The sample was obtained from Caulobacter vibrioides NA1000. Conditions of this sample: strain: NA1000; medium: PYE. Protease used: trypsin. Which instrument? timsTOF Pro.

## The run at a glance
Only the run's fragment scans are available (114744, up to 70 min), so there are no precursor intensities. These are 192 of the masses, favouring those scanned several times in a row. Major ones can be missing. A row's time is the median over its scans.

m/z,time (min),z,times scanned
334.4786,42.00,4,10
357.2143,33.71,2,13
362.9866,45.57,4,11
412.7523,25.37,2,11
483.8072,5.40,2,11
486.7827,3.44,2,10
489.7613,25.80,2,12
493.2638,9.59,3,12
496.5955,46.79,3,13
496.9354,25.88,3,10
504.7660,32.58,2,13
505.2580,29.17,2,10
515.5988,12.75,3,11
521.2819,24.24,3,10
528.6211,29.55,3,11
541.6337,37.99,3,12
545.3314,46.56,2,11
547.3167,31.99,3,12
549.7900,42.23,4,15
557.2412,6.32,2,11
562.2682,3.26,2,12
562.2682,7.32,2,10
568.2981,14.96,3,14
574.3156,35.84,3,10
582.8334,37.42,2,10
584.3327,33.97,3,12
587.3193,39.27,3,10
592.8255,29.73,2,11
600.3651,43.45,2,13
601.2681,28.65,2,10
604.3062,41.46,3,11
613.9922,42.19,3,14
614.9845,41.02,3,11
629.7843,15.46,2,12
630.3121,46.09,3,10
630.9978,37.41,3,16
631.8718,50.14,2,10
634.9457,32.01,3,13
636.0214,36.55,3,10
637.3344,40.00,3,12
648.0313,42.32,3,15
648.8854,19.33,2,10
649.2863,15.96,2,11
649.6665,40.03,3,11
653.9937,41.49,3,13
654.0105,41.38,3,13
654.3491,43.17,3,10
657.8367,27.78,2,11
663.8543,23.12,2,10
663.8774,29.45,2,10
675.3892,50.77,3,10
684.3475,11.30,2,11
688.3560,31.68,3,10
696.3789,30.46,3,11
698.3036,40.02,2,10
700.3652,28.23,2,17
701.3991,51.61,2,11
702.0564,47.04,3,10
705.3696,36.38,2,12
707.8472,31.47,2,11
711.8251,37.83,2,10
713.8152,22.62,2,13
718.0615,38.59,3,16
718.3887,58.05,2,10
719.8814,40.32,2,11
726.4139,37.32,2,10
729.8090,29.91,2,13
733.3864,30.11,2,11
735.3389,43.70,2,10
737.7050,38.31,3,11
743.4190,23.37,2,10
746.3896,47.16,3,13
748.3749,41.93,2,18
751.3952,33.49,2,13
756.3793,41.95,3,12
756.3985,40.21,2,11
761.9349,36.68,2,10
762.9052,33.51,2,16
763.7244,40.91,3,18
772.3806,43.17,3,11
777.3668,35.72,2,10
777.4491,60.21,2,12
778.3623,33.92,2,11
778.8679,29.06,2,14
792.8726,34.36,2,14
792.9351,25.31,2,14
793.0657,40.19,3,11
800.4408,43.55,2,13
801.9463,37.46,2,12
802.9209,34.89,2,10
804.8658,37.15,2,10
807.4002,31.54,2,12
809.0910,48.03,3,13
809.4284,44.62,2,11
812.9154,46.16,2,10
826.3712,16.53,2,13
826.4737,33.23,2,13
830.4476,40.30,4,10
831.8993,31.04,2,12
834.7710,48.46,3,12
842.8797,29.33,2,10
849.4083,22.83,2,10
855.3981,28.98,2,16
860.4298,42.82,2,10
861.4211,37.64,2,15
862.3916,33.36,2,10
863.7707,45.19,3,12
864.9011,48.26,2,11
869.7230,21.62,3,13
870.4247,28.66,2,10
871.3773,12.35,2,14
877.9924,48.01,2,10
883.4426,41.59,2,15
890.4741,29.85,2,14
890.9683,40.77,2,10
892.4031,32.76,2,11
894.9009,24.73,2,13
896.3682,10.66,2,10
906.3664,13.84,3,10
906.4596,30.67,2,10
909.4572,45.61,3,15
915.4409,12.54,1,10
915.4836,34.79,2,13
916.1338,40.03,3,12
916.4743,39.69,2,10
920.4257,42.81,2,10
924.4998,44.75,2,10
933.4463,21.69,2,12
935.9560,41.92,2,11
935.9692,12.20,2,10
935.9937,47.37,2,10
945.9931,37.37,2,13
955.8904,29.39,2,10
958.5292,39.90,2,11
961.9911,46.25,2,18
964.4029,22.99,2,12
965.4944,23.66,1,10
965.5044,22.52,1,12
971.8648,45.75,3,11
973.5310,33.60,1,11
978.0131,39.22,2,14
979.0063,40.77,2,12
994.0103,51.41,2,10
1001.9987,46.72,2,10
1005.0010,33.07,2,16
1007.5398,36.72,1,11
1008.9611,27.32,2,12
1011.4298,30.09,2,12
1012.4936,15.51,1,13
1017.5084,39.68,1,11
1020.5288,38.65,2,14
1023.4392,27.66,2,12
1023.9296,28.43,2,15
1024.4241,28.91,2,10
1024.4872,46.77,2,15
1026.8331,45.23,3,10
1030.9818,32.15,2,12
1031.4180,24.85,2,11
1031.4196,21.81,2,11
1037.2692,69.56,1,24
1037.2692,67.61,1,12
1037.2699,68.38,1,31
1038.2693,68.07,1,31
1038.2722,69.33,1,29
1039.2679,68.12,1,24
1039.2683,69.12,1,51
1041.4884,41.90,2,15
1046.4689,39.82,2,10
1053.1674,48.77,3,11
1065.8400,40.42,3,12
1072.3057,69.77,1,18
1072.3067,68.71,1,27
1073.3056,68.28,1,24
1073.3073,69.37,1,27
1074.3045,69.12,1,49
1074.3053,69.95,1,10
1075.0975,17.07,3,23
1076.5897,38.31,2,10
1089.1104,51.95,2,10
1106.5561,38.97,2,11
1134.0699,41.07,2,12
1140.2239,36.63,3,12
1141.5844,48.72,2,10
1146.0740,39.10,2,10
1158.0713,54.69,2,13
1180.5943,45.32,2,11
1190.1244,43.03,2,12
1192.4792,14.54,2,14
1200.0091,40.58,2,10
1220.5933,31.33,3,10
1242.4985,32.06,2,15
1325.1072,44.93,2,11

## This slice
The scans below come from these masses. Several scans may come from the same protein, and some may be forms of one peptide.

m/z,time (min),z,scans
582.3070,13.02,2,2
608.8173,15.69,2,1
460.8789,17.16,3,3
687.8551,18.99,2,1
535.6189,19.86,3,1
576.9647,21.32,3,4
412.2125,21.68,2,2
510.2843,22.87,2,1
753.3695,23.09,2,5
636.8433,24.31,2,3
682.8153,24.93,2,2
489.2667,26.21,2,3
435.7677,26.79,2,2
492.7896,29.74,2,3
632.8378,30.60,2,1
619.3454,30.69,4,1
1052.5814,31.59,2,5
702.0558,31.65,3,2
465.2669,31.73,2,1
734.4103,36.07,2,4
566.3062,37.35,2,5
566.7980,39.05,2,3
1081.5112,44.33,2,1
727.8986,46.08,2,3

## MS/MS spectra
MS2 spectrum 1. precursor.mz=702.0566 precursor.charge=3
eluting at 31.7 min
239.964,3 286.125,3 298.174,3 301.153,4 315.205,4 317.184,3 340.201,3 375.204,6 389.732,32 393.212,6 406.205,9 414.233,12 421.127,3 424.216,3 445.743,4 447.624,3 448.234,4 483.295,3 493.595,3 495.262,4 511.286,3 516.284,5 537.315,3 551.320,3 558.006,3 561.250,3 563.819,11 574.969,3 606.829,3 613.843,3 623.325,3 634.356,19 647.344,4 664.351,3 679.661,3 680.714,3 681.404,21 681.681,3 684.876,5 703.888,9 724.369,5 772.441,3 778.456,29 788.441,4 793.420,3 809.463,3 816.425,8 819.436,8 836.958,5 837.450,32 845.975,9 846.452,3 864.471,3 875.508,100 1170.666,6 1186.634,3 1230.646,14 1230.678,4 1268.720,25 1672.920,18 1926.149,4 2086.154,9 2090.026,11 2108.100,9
Candidate: LTGAAPPQTPPPTPPPAPLQR
Estimated probability: 0.90
Protein: Type I protein secretion ATP-binding protein RsaD (rsaD, A0A0H3C5F7)
Peak annotations: 875.508 is y8, 837.450 is b9, 389.732 is y7++, 778.456 is y7, 681.404 is y6, 634.356 is y12++, 1672.920 is y16-H2O, 414.233 is b5, 845.975 is y16++, 819.436 is b9-H2O, 1170.666 is y11, 393.212 is int TPPP, 684.876 is y13++, 836.958 is y16-H2O++, 788.441 is y15-H2O++, 301.153 is int TGAA, 511.286 is b6, 424.216 is int PPQT, 483.295 is a6, 537.315 is y10++

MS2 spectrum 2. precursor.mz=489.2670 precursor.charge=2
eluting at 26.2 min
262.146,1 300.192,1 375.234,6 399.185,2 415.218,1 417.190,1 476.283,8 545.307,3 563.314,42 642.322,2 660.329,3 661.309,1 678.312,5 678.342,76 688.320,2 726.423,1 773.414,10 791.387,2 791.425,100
Candidate: SVLDSTLSR
Estimated probability: 0.99
Protein: Type I protein secretion ATP-binding protein RsaD (rsaD, A0A0H3C5F7)
Peak annotations: 791.425 is y7, 678.342 is y6, 563.314 is y5, 773.414 is y7-H2O, 476.283 is y4, 375.234 is y3, 660.329 is y6-H2O, 545.307 is y5-H2O, 300.192 is b3, 415.218 is b4, 661.309 is y6-NH3

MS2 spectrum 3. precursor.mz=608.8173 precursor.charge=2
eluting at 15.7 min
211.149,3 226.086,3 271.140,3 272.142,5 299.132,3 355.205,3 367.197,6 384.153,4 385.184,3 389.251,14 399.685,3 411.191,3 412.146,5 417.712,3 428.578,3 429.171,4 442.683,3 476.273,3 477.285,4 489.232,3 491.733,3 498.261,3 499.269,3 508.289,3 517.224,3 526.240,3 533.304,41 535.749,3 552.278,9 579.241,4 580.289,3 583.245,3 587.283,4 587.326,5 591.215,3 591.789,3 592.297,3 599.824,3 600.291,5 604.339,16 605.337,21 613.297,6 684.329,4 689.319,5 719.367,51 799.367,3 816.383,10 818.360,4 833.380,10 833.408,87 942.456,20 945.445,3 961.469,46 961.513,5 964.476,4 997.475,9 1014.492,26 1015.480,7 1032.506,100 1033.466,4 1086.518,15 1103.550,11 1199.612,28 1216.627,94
Candidate: IAAQNDAGSTLR
Estimated probability: 0.99
Protein: Type I protein secretion ATP-binding protein RsaD (rsaD, A0A0H3C5F7)
Peak annotations: 1032.506 is y10, 1216.627 is p, 833.408 is y8, 719.367 is y7, 961.469 is y9, 533.304 is y5, 1014.492 is y10-H2O, 604.339 is y6, 1086.518 is y11-NH3, 389.251 is y3, 1103.550 is y11, 816.383 is y8-NH3, 552.278 is y11++, 1015.480 is y10-NH3, 367.197 is b4-NH3, 613.297 is b6, 684.329 is b7, 429.171 is int AQND, 476.273 is y4, 271.140 is int AAQ, 385.184 is int AAQN, 498.261 is b5

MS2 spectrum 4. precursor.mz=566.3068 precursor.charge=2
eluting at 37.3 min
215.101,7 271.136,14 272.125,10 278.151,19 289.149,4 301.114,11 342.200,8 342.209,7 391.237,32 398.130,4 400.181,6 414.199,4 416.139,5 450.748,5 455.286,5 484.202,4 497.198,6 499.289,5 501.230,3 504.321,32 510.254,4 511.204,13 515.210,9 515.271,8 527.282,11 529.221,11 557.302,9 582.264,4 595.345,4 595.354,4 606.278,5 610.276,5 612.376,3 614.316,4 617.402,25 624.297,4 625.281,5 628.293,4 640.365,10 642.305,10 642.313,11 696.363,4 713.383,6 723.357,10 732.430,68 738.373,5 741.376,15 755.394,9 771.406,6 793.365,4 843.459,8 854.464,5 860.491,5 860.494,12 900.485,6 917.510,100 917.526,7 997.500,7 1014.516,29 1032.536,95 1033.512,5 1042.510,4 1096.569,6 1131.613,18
Candidate: VDGQDLLIMK
Estimated probability: 0.99
Protein: Co-chaperonin GroES (groES, B8H164)
Peak annotations: 917.510 is y8, 1032.536 is y9, 732.430 is y6, 391.237 is y3, 504.321 is y4, 1014.516 is y9-H2O, 617.402 is y5, 278.151 is y2, 1131.613 is p, 741.376 is b7, 301.114 is int DGQ, 272.125 is b3, 557.302 is p-H2O++, 515.210 is b5, 843.459 is y7-NH3, 342.200 is int DLL, 215.101 is b2, 400.181 is b4, 900.485 is y8-NH3, 713.383 is a7, 497.198 is b5-H2O, 610.276 is b6-H2O, 450.748 is y8-NH3++, 860.491 is y7, 854.464 is b8, 455.286 is int DLLI, 416.139 is int DGQD, 414.199 is int GQDL, 628.293 is b6

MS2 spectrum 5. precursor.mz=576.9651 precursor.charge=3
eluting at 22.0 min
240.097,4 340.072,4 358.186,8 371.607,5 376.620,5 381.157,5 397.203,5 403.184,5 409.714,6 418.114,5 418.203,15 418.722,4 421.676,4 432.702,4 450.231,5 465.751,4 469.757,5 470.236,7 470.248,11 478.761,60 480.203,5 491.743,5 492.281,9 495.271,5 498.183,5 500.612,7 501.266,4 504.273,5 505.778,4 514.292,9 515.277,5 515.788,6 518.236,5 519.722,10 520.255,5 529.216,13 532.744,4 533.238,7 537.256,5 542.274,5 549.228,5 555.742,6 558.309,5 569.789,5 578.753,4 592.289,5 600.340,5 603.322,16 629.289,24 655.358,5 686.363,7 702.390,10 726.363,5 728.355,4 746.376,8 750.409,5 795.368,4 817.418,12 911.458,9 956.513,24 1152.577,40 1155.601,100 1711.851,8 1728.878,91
Candidate: NDKGDVVALDVK[+57.0215]AGDR
Estimated probability: 0.90
Protein: Co-chaperonin GroES (groES, B8H164)
Peak annotations: 1728.878 is p, 629.289 is b6, 603.322 is y5, 418.203 is y4, 817.418 is y7, 702.390 is y6, 500.612 is y14+++, 686.363 is y13++, 750.409 is y14++, 600.340 is y11++, 728.355 is b7, 501.266 is y9++, 465.751 is y8++

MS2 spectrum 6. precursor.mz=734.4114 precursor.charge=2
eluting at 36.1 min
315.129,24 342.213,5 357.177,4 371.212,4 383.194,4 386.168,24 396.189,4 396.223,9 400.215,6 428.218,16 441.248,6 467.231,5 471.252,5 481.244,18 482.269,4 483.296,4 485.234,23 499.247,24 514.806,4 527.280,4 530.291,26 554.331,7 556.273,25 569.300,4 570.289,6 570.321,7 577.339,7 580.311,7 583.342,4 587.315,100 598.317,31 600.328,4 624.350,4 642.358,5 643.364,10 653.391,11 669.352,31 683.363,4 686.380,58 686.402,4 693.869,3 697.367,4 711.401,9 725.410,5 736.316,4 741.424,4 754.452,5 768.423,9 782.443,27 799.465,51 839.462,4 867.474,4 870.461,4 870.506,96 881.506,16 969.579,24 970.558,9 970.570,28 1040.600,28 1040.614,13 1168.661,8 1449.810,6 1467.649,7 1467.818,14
Candidate: IDAGAAVALVGPSAAGK
Estimated probability: 0.80
Also possible: IDAGAAVAIVGPSAAGK 0.20
These differ only by I and L, which have the same mass.
Protein: Type I protein secretion ATP-binding protein RsaD (rsaD, A0A0H3C5F7)
Peak annotations (best match): 587.315 is y7, 870.506 is y10, 686.380 is y8, 799.465 is y9, 598.317 is b7, 669.352 is b8, 782.443 is b9, 530.291 is y6, 499.247 is b6, 969.579 is y11, 315.129 is int DAGA, 481.244 is b6-H2O, 881.506 is b10, 428.218 is b5, 1467.818 is p, 1040.614 is y12, 1168.661 is y14, 580.311 is b7-H2O, 570.321 is a7, 400.215 is a5, 570.289 is y7-NH3, 471.252 is a6, 725.410 is p-H2O++, 357.177 is b4, 569.300 is y7-H2O

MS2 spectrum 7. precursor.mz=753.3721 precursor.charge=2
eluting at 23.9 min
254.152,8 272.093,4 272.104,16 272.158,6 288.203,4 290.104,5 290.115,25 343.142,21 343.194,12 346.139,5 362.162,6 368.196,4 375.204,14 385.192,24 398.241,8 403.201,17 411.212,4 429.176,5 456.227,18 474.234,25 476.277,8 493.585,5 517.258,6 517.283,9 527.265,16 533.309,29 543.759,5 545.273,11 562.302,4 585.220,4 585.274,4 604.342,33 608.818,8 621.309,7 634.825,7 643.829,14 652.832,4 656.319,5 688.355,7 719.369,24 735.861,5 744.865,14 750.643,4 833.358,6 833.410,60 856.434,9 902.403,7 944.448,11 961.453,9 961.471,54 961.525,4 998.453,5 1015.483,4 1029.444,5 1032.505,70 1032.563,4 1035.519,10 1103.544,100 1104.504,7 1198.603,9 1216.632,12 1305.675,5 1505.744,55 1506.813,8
Against scan 3, the neutral mass is about 289.11 Da heavier. Shared peaks include that scan's y4, y5, y6, y7, y8, y9, y10 and y11. Shifted by that mass: scan 3's b6 to 902.403 (b9 here).
Candidate: MASIAAQNDAGSTLR
Estimated probability: 0.99
Protein: Type I protein secretion ATP-binding protein RsaD (rsaD, A0A0H3C5F7)
Peak annotations: 1103.544 is y11, 1032.505 is y10, 833.410 is y8, 1505.744 is p, 961.471 is y9, 604.342 is y6, 533.309 is y5, 290.115 is b3, 474.234 is b5, 719.369 is y7, 385.192 is b4-H2O, 456.227 is b5-H2O, 403.201 is b4, 272.104 is b3-H2O, 527.265 is b6-H2O, 744.865 is p-NH3++, 375.204 is a4, 1216.632 is y12, 944.448 is y9-NH3, 545.273 is b6, 517.283 is a6, 476.277 is y4, 254.152 is int ASI-H2O, 608.818 is y12++, 902.403 is b9, 272.158 is int ASI, 429.176 is int AQND, 543.759 is y11-NH3++, 1015.483 is y10-NH3, 288.203 is y2

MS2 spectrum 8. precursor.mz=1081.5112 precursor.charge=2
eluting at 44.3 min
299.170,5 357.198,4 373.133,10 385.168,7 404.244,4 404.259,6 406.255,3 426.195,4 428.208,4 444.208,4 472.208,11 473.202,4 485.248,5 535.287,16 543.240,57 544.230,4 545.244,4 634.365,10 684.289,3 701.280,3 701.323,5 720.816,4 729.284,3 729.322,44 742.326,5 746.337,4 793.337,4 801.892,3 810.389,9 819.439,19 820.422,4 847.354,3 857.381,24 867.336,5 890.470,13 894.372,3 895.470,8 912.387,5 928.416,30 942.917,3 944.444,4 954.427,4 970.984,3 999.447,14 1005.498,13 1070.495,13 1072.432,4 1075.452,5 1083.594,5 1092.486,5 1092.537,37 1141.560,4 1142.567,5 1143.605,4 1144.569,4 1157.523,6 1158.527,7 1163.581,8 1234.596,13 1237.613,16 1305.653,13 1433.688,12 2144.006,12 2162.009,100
Candidate: DEQVAWQAAASDAGGAVMSGIK
Estimated probability: 0.99
Protein: Type I protein secretion ATP-binding protein RsaD (rsaD, A0A0H3C5F7)
Peak annotations: 2162.009 is p, 543.240 is b5, 729.322 is b6, 1092.537 is y12, 928.416 is b8, 857.381 is b7, 819.439 is y9, 535.287 is y5, 999.447 is b9, 1070.495 is b10, 890.470 is y10, 1305.653 is y15, 1005.498 is y11, 1234.596 is y14, 1433.688 is y16, 472.208 is b4, 373.133 is b3, 634.365 is y6, 810.389 is y17++, 1163.581 is y13, 1158.527 is b11 isotope, 1157.523 is b11, 701.323 is a6, 485.248 is int QVAW, 299.170 is int QVA, 444.208 is a4, 404.244 is y4, 801.892 is y17-NH3++

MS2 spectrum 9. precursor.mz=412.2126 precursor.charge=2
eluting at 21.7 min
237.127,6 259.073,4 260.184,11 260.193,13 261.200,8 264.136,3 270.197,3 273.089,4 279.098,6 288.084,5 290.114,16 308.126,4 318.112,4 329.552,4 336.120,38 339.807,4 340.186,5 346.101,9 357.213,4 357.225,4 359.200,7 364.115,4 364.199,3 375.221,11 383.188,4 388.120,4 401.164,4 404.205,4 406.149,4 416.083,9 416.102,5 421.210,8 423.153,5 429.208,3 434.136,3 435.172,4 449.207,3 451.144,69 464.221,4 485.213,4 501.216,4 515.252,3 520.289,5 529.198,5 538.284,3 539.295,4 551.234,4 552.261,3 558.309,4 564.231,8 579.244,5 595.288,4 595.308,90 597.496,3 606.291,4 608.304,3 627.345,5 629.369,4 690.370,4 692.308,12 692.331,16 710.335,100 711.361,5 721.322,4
Candidate: LDGYDIK
Estimated probability: 0.50
Also possible: LDGYDLK 0.50
These differ only by I and L, which have the same mass.
Protein: Type I protein secretion ATP-binding protein RsaD (rsaD, A0A0H3C5F7)
Peak annotations (best match): 710.335 is y6, 595.308 is y5, 451.144 is int DGYD, 336.120 is int DGY, 692.331 is y6-H2O, 260.193 is y2, 375.221 is y3, 421.210 is a4, 564.231 is b5, 279.098 is int YD, 357.213 is y3-H2O, 449.207 is b4, 538.284 is y4

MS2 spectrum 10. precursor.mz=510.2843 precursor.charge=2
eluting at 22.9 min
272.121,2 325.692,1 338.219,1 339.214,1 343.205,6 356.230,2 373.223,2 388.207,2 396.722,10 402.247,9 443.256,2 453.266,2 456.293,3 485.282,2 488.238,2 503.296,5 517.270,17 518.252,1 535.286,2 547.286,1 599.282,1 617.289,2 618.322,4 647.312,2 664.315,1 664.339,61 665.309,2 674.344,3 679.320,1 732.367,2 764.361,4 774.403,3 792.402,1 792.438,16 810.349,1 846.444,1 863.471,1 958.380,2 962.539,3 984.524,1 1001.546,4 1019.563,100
Candidate: GGLKFDGVAR
Estimated probability: 0.99
Protein: Type I protein secretion ATP-binding protein RsaD (rsaD, A0A0H3C5F7)
Peak annotations: 1019.563 is p, 664.339 is y6, 517.270 is y5, 792.438 is y7, 396.722 is y7++, 402.247 is y4, 503.296 is b5, 618.322 is b6, 962.539 is y9, 774.403 is b8, 453.266 is y8++, 272.121 is int DGV, 356.230 is b4, 388.207 is y7-NH3++, 485.282 is b5-H2O, 647.312 is y6-NH3, 338.219 is b4-H2O

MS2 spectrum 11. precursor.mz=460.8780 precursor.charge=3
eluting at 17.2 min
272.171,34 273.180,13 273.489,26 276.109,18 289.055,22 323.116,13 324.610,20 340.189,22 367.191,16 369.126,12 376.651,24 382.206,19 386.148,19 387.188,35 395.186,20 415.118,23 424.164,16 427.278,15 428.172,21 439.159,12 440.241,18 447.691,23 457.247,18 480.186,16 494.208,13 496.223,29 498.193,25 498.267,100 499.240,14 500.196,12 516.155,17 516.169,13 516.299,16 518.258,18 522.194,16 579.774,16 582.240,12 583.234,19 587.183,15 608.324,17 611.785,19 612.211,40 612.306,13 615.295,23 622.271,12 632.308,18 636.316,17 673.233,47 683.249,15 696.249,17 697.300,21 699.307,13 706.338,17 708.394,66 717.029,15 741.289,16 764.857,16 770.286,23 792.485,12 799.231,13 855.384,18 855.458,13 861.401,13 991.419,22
Candidate: SADDHM[+15.9949]PLPEPR
Estimated probability: 0.90
Protein: Type I protein secretion ATP-binding protein RsaD (rsaD, A0A0H3C5F7)
Peak annotations: 498.267 is y4, 708.394 is y6, 673.233 is b6, 272.171 is y2, 770.286 is b7, 340.189 is int LPE, 611.785 is y10++, 439.159 is int ADDH

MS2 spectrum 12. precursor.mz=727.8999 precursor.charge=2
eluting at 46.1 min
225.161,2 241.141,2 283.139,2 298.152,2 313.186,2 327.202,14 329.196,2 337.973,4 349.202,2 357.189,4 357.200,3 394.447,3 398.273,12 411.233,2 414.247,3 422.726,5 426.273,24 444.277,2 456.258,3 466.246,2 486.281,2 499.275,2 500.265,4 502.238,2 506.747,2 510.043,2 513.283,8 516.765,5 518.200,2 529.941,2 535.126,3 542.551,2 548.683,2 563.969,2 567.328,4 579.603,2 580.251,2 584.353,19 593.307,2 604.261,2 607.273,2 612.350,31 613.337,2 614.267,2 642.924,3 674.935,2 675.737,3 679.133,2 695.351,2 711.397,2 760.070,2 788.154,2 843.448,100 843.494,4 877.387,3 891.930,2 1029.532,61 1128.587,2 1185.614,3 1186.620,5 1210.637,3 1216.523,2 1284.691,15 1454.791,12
Candidate: GIVGVWPC[+57.0215]AAGVIR
Estimated probability: 0.90
Protein: Type I protein secretion ATP-binding protein RsaD (rsaD, A0A0H3C5F7)
Peak annotations: 843.448 is y8, 1029.532 is y9, 612.350 is b6, 426.273 is b5, 584.353 is a6, 1284.691 is y12, 327.202 is b4, 398.273 is a5, 1454.791 is p, 1186.620 is y11 isotope, 1185.614 is y11, 506.747 is y9-NH3++, 1128.587 is y10, 593.307 is y11++

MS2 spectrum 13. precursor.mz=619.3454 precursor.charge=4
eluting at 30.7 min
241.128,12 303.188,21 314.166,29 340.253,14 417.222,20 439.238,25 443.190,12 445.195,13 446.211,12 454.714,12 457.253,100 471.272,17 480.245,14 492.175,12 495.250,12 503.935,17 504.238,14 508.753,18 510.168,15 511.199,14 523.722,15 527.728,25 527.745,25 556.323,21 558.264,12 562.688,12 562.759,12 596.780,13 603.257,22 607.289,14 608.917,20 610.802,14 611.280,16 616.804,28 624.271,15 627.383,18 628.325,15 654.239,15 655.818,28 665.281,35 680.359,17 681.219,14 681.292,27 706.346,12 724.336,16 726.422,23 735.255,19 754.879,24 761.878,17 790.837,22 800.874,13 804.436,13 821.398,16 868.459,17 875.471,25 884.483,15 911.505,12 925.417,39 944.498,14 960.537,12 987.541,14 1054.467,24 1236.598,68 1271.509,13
Candidate: IIIPDTAKEKPQEGEVVAVGPGAR
Estimated probability: 0.60
Protein: Co-chaperonin GroES (groES, B8H164), if the peptide is right
Peak annotations: 457.253 is y5, 726.422 is y8, 556.323 is y6, 340.253 is b3, 911.505 is y18++

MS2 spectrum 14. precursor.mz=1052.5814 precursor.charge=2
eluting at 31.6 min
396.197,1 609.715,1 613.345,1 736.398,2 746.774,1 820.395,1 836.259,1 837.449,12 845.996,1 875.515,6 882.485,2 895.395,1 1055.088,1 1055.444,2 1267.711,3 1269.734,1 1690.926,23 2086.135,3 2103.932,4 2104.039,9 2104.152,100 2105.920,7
Candidate: LTGAAPPQTPPPTPPPAPLQR
Estimated probability: 0.60
Protein: Type I protein secretion ATP-binding protein RsaD (rsaD, A0A0H3C5F7), if the peptide is right
Peak annotations: 2104.152 is p, 1690.926 is y16, 837.449 is b9, 875.515 is y8, 1267.711 is y12, 736.398 is b8

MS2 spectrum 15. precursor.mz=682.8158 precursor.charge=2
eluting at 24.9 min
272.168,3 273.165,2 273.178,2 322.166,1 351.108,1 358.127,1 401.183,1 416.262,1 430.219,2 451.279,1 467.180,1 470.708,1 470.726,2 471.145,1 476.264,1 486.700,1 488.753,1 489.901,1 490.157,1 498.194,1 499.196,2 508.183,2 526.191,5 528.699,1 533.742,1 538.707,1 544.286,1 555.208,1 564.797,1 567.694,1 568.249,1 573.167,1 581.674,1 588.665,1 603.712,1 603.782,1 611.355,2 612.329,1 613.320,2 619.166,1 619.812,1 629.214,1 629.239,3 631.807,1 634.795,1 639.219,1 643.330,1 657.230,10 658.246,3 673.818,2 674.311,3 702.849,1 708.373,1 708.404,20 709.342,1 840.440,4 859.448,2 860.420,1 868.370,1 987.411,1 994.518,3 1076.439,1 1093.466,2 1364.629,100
Compared with scan 11, the neutral mass is about 16.00 Da lighter. Recurring here: scan 11's y2 and y6. Shifted by that mass, divided by the ion's charge: that scan's b6 to 657.230, y10++ to 603.782.
Candidate: SADDHMPLPEPR
Estimated probability: 0.99
Protein: Type I protein secretion ATP-binding protein RsaD (rsaD, A0A0H3C5F7)
Peak annotations: 1364.629 is p, 708.404 is y6, 657.230 is b6, 526.191 is b5, 272.168 is y2, 674.311 is p-NH3++, 629.239 is a6, 508.183 is b5-H2O, 673.818 is p-H2O++, 611.355 is y5, 1093.466 is b10, 488.753 is y8++, 498.194 is a5, 603.782 is y10++, 639.219 is b6-H2O

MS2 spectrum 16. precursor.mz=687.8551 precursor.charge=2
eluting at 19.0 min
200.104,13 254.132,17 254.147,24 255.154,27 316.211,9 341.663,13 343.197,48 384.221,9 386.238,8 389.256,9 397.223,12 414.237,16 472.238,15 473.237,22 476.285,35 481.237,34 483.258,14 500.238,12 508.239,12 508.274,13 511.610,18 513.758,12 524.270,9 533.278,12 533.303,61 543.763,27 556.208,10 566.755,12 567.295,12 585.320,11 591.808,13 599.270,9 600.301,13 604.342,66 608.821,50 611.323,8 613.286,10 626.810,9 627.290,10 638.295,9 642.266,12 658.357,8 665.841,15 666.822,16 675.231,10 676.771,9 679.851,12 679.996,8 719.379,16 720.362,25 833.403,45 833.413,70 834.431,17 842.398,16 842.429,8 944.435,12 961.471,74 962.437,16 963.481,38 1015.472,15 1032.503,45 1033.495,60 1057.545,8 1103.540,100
Compared with scan 7, this peptide measures about 131.03 Da lighter. The peaks in common include that scan's y5, y6, y7, y8, y9, y10, y11 and y12++. Moved by the same mass: scan 7's b5 to 343.197 (b4 here), b6 to 414.237 (b5 here).
Candidate: ASIAAQNDAGSTLR
Estimated probability: 0.99
Protein: Type I protein secretion ATP-binding protein RsaD (rsaD, A0A0H3C5F7)
Peak annotations: 1103.540 is y11, 961.471 is y9, 833.413 is y8, 604.342 is y6, 533.303 is y5, 608.821 is y12++, 343.197 is b4, 1032.503 is y10, 476.285 is y4, 481.237 is y9++, 543.763 is y11-NH3++, 254.147 is b3-H2O, 719.379 is y7, 842.398 is b9, 414.237 is b5, 472.238 is y9-H2O++, 1015.472 is y10-NH3, 200.104 is int AQ, 600.301 is y12-NH3++, 944.435 is y9-NH3, 508.239 is y10-NH3++, 389.256 is y3, 386.238 is a5

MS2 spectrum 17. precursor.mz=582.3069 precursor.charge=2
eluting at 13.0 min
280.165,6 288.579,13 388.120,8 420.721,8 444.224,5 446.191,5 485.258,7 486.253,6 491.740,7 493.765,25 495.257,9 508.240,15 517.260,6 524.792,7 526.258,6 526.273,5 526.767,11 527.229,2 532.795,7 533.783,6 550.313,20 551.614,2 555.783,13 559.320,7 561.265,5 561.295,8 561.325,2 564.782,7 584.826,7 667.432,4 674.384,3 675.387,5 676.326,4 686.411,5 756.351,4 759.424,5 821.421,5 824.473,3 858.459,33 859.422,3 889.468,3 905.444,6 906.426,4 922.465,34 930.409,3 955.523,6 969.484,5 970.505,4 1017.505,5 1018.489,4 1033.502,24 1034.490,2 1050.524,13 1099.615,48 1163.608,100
Candidate: LQTM[+15.9949]LREEK
Estimated probability: 0.99
Protein: Type I protein secretion ATP-binding protein RsaD (rsaD, A0A0H3C5F7)
Peak annotations: 1163.608 is p, 922.465 is y7, 1033.502 is y8-NH3, 550.313 is p-CH4SO++, 1050.524 is y8, 561.295 is y4, 517.260 is y8-NH3++, 905.444 is y7-NH3, 759.424 is b6, 821.421 is y6, 1017.505 is b8, 674.384 is y5

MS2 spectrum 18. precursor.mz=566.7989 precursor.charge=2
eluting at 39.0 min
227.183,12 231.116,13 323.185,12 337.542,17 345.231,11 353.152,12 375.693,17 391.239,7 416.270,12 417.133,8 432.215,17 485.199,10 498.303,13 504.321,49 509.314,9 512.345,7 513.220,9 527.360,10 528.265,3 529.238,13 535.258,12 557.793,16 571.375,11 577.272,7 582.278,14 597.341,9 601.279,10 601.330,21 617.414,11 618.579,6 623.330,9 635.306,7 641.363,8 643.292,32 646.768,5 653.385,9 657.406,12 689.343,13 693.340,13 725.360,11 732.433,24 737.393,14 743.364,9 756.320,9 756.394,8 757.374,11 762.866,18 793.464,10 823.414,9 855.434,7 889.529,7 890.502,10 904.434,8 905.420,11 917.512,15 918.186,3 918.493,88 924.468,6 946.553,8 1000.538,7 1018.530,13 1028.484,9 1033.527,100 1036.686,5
Relative to scan 4, this peptide measures about 0.98 Da heavier. The peaks in common include that scan's y3, y4, y5 and y6. Shifted by that mass: that scan's b8 to 855.434, y8 to 918.493, y9 to 1033.527.
Candidate: VDGQ[+0.9840]DLLIMK
Estimated probability: 0.95
Protein: Co-chaperonin GroES (groES, B8H164)
Peak annotations: 1033.527 is y9, 918.493 is y8, 504.321 is y4, 732.433 is y6, 557.793 is p-H2O++, 617.414 is y5, 391.239 is y3, 855.434 is b8

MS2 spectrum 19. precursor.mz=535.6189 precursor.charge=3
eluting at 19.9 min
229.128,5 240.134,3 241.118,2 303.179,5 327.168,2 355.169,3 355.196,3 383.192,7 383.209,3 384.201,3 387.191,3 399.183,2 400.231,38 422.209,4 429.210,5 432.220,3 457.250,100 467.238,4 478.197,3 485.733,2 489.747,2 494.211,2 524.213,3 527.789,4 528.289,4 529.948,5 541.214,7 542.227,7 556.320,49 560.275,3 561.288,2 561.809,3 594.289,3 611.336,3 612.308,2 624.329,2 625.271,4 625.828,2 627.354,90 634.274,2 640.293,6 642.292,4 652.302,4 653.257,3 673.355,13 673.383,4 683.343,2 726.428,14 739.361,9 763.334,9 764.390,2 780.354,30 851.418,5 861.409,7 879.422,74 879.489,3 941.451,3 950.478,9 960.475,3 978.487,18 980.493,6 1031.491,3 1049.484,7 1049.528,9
Candidate: EKPQEGE[-18.0106]VVAVGPGAR
Estimated probability: 0.65
Also possible: EKPQE[-18.0106]GEVVAVGPGAR 0.20
Localization is not certain.
Protein: Co-chaperonin GroES (groES, B8H164)
Peak annotations (best match): 457.250 is y5, 627.354 is y7, 879.422 is b8, 556.320 is y6, 400.231 is y4, 780.354 is b7, 978.487 is b9, 726.428 is y8, 1049.528 is b10, 763.334 is b7-NH3, 861.409 is b8-H2O, 303.179 is y3, 529.948 is p-NH3+++, 229.128 is y5++, 652.302 is b6-NH3, 561.809 is y12++, 960.475 is b9-H2O, 594.289 is b5-H2O, 383.209 is y4-NH3, 355.196 is b3, 240.134 is b2-H2O, 625.828 is y13++, 241.118 is b2-NH3, 612.308 is b5, 489.747 is b9++

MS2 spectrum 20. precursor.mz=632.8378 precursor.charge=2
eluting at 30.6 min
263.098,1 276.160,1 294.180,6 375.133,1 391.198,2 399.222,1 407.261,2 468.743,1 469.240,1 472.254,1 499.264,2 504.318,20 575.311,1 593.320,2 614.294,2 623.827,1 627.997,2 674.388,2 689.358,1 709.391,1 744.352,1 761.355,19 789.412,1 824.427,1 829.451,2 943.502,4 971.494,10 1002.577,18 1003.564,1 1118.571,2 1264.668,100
Candidate: FDGVARDPIFK
Estimated probability: 0.99
Protein: Type I protein secretion ATP-binding protein RsaD (rsaD, A0A0H3C5F7)
Peak annotations: 1264.668 is p, 504.318 is y4, 761.355 is b7, 1002.577 is y9, 971.494 is b9, 294.180 is y2, 943.502 is a9, 1118.571 is b10, 407.261 is y3, 829.451 is y7-NH3, 263.098 is b2, 623.827 is p-H2O++

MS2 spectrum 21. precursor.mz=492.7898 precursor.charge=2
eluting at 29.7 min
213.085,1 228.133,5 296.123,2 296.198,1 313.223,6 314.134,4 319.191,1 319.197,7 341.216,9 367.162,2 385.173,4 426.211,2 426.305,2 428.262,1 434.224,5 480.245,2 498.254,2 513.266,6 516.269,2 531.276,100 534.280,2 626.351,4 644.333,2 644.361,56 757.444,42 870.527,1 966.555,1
Candidate: GGIIIPDTAK
Estimated probability: 0.99
Protein: Co-chaperonin GroES (groES, B8H164)
Peak annotations: 531.276 is y5, 644.361 is y6, 757.444 is y7, 341.216 is b4, 319.197 is y3, 313.223 is a4, 513.266 is y5-H2O, 434.224 is y4, 228.133 is b3, 385.173 is int PDTA, 314.134 is int PDT, 626.351 is y6-H2O, 296.123 is int PDT-H2O, 213.085 is int PD, 870.527 is y8

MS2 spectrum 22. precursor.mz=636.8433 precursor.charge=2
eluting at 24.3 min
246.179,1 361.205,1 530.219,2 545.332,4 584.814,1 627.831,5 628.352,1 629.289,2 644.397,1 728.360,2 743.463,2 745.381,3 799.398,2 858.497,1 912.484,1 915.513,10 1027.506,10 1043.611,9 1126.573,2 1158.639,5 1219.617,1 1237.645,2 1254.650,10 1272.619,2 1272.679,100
Candidate: NDKGDVVALDVK
Estimated probability: 0.99
Protein: Co-chaperonin GroES (groES, B8H164)
Peak annotations: 1272.679 is p, 915.513 is y9, 1027.506 is b10, 1043.611 is y10, 627.831 is p-H2O++, 1158.639 is y11, 545.332 is y5, 629.289 is b6, 530.219 is b5, 743.463 is y7, 728.360 is b7, 799.398 is b8, 1126.573 is b11, 361.205 is y3, 912.484 is b9, 644.397 is y6, 858.497 is y8, 246.179 is y2

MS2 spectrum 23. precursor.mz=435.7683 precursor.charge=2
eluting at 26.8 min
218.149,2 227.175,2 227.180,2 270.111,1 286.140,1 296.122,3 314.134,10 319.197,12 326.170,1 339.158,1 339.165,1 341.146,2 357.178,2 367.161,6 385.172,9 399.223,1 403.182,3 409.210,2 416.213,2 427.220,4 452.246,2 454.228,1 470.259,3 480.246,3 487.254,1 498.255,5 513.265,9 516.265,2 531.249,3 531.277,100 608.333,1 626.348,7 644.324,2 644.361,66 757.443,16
Compared with scan 21, this peptide measures about 114.04 Da lighter. Shared peaks include that scan's y3, y5, y6 and y7. Moved by the same mass: scan 21's b4 to 227.175 (b2 here).
Candidate: IIIPDTAK
Estimated probability: 0.99
Protein: Co-chaperonin GroES (groES, B8H164)
Peak annotations: 531.277 is y5, 644.361 is y6, 757.443 is y7, 319.197 is y3, 314.134 is int PDT, 385.172 is int PDTA, 513.265 is y5-H2O, 626.348 is y6-H2O, 427.220 is int IPDT, 296.122 is int PDT-H2O, 227.175 is b2, 218.149 is y2, 416.213 is y4-H2O, 326.170 is int IPD

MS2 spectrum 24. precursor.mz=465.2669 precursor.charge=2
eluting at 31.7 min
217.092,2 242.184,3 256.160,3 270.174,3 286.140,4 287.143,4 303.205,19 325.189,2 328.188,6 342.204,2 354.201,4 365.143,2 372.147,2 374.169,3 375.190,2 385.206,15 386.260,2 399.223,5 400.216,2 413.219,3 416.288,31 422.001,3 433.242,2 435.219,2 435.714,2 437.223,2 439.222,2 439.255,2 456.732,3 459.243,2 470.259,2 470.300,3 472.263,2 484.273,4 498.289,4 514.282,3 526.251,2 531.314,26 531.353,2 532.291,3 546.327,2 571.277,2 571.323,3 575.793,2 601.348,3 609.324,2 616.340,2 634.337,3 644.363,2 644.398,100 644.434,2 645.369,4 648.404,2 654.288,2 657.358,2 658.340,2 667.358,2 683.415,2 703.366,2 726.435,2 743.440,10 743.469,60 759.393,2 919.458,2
Candidate: unassigned

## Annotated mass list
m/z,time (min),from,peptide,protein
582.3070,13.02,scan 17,LQTM[+15.9949]LREEK,rsaD
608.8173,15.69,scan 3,IAAQNDAGSTLR,rsaD
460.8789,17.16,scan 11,SADDHM[+15.9949]PLPEPR,rsaD
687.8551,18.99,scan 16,ASIAAQNDAGSTLR,rsaD
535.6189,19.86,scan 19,EKPQEGE[-18.0106]VVAVGPGAR (site uncertain),groES
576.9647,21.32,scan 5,NDKGDVVALDVK[+57.0215]AGDR,groES
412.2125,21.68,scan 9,LDGYDIK (I or L uncertain),rsaD
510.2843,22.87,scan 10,GGLKFDGVAR,rsaD
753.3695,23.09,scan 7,MASIAAQNDAGSTLR,rsaD
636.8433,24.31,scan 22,NDKGDVVALDVK,groES
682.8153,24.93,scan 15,SADDHMPLPEPR,rsaD
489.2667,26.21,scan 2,SVLDSTLSR,rsaD
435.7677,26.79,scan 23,IIIPDTAK,groES
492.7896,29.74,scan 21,GGIIIPDTAK,groES
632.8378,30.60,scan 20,FDGVARDPIFK,rsaD
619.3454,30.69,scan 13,IIIPDTAKEKPQEGEVVAVGPGAR (uncertain),"groES, if the peptide is right"
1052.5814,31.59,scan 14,LTGAAPPQTPPPTPPPAPLQR (uncertain),"rsaD, if the peptide is right"
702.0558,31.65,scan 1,LTGAAPPQTPPPTPPPAPLQR,rsaD
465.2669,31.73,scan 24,not assigned,-
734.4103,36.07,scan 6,IDAGAAVALVGPSAAGK (I or L uncertain),rsaD
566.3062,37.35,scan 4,VDGQDLLIMK,groES
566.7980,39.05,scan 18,VDGQ[+0.9840]DLLIMK,groES
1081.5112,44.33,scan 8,DEQVAWQAAASDAGGAVMSGIK,rsaD
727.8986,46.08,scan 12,GIVGVWPC[+57.0215]AAGVIR,rsaD

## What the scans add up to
- Scans 1, 2, 3, 6, 7, 8, 9, 10, 11, 12, 15, 16, 17 and 20: 13 peptides of Type I protein secretion ATP-binding protein RsaD (rsaD, A0A0H3C5F7). These scans cover residues 88-111, 187-201, 224-245, 307-327, 354-370, 376-396 and 556-576 of its 578 residues. Scan 14 may belong here too.
- Scans 4, 5, 18, 19, 21, 22 and 23: 6 peptides of Co-chaperonin GroES (groES, B8H164). These scans cover residues 23-64 and 77-86 of its 96 residues. Scan 13 may belong here too.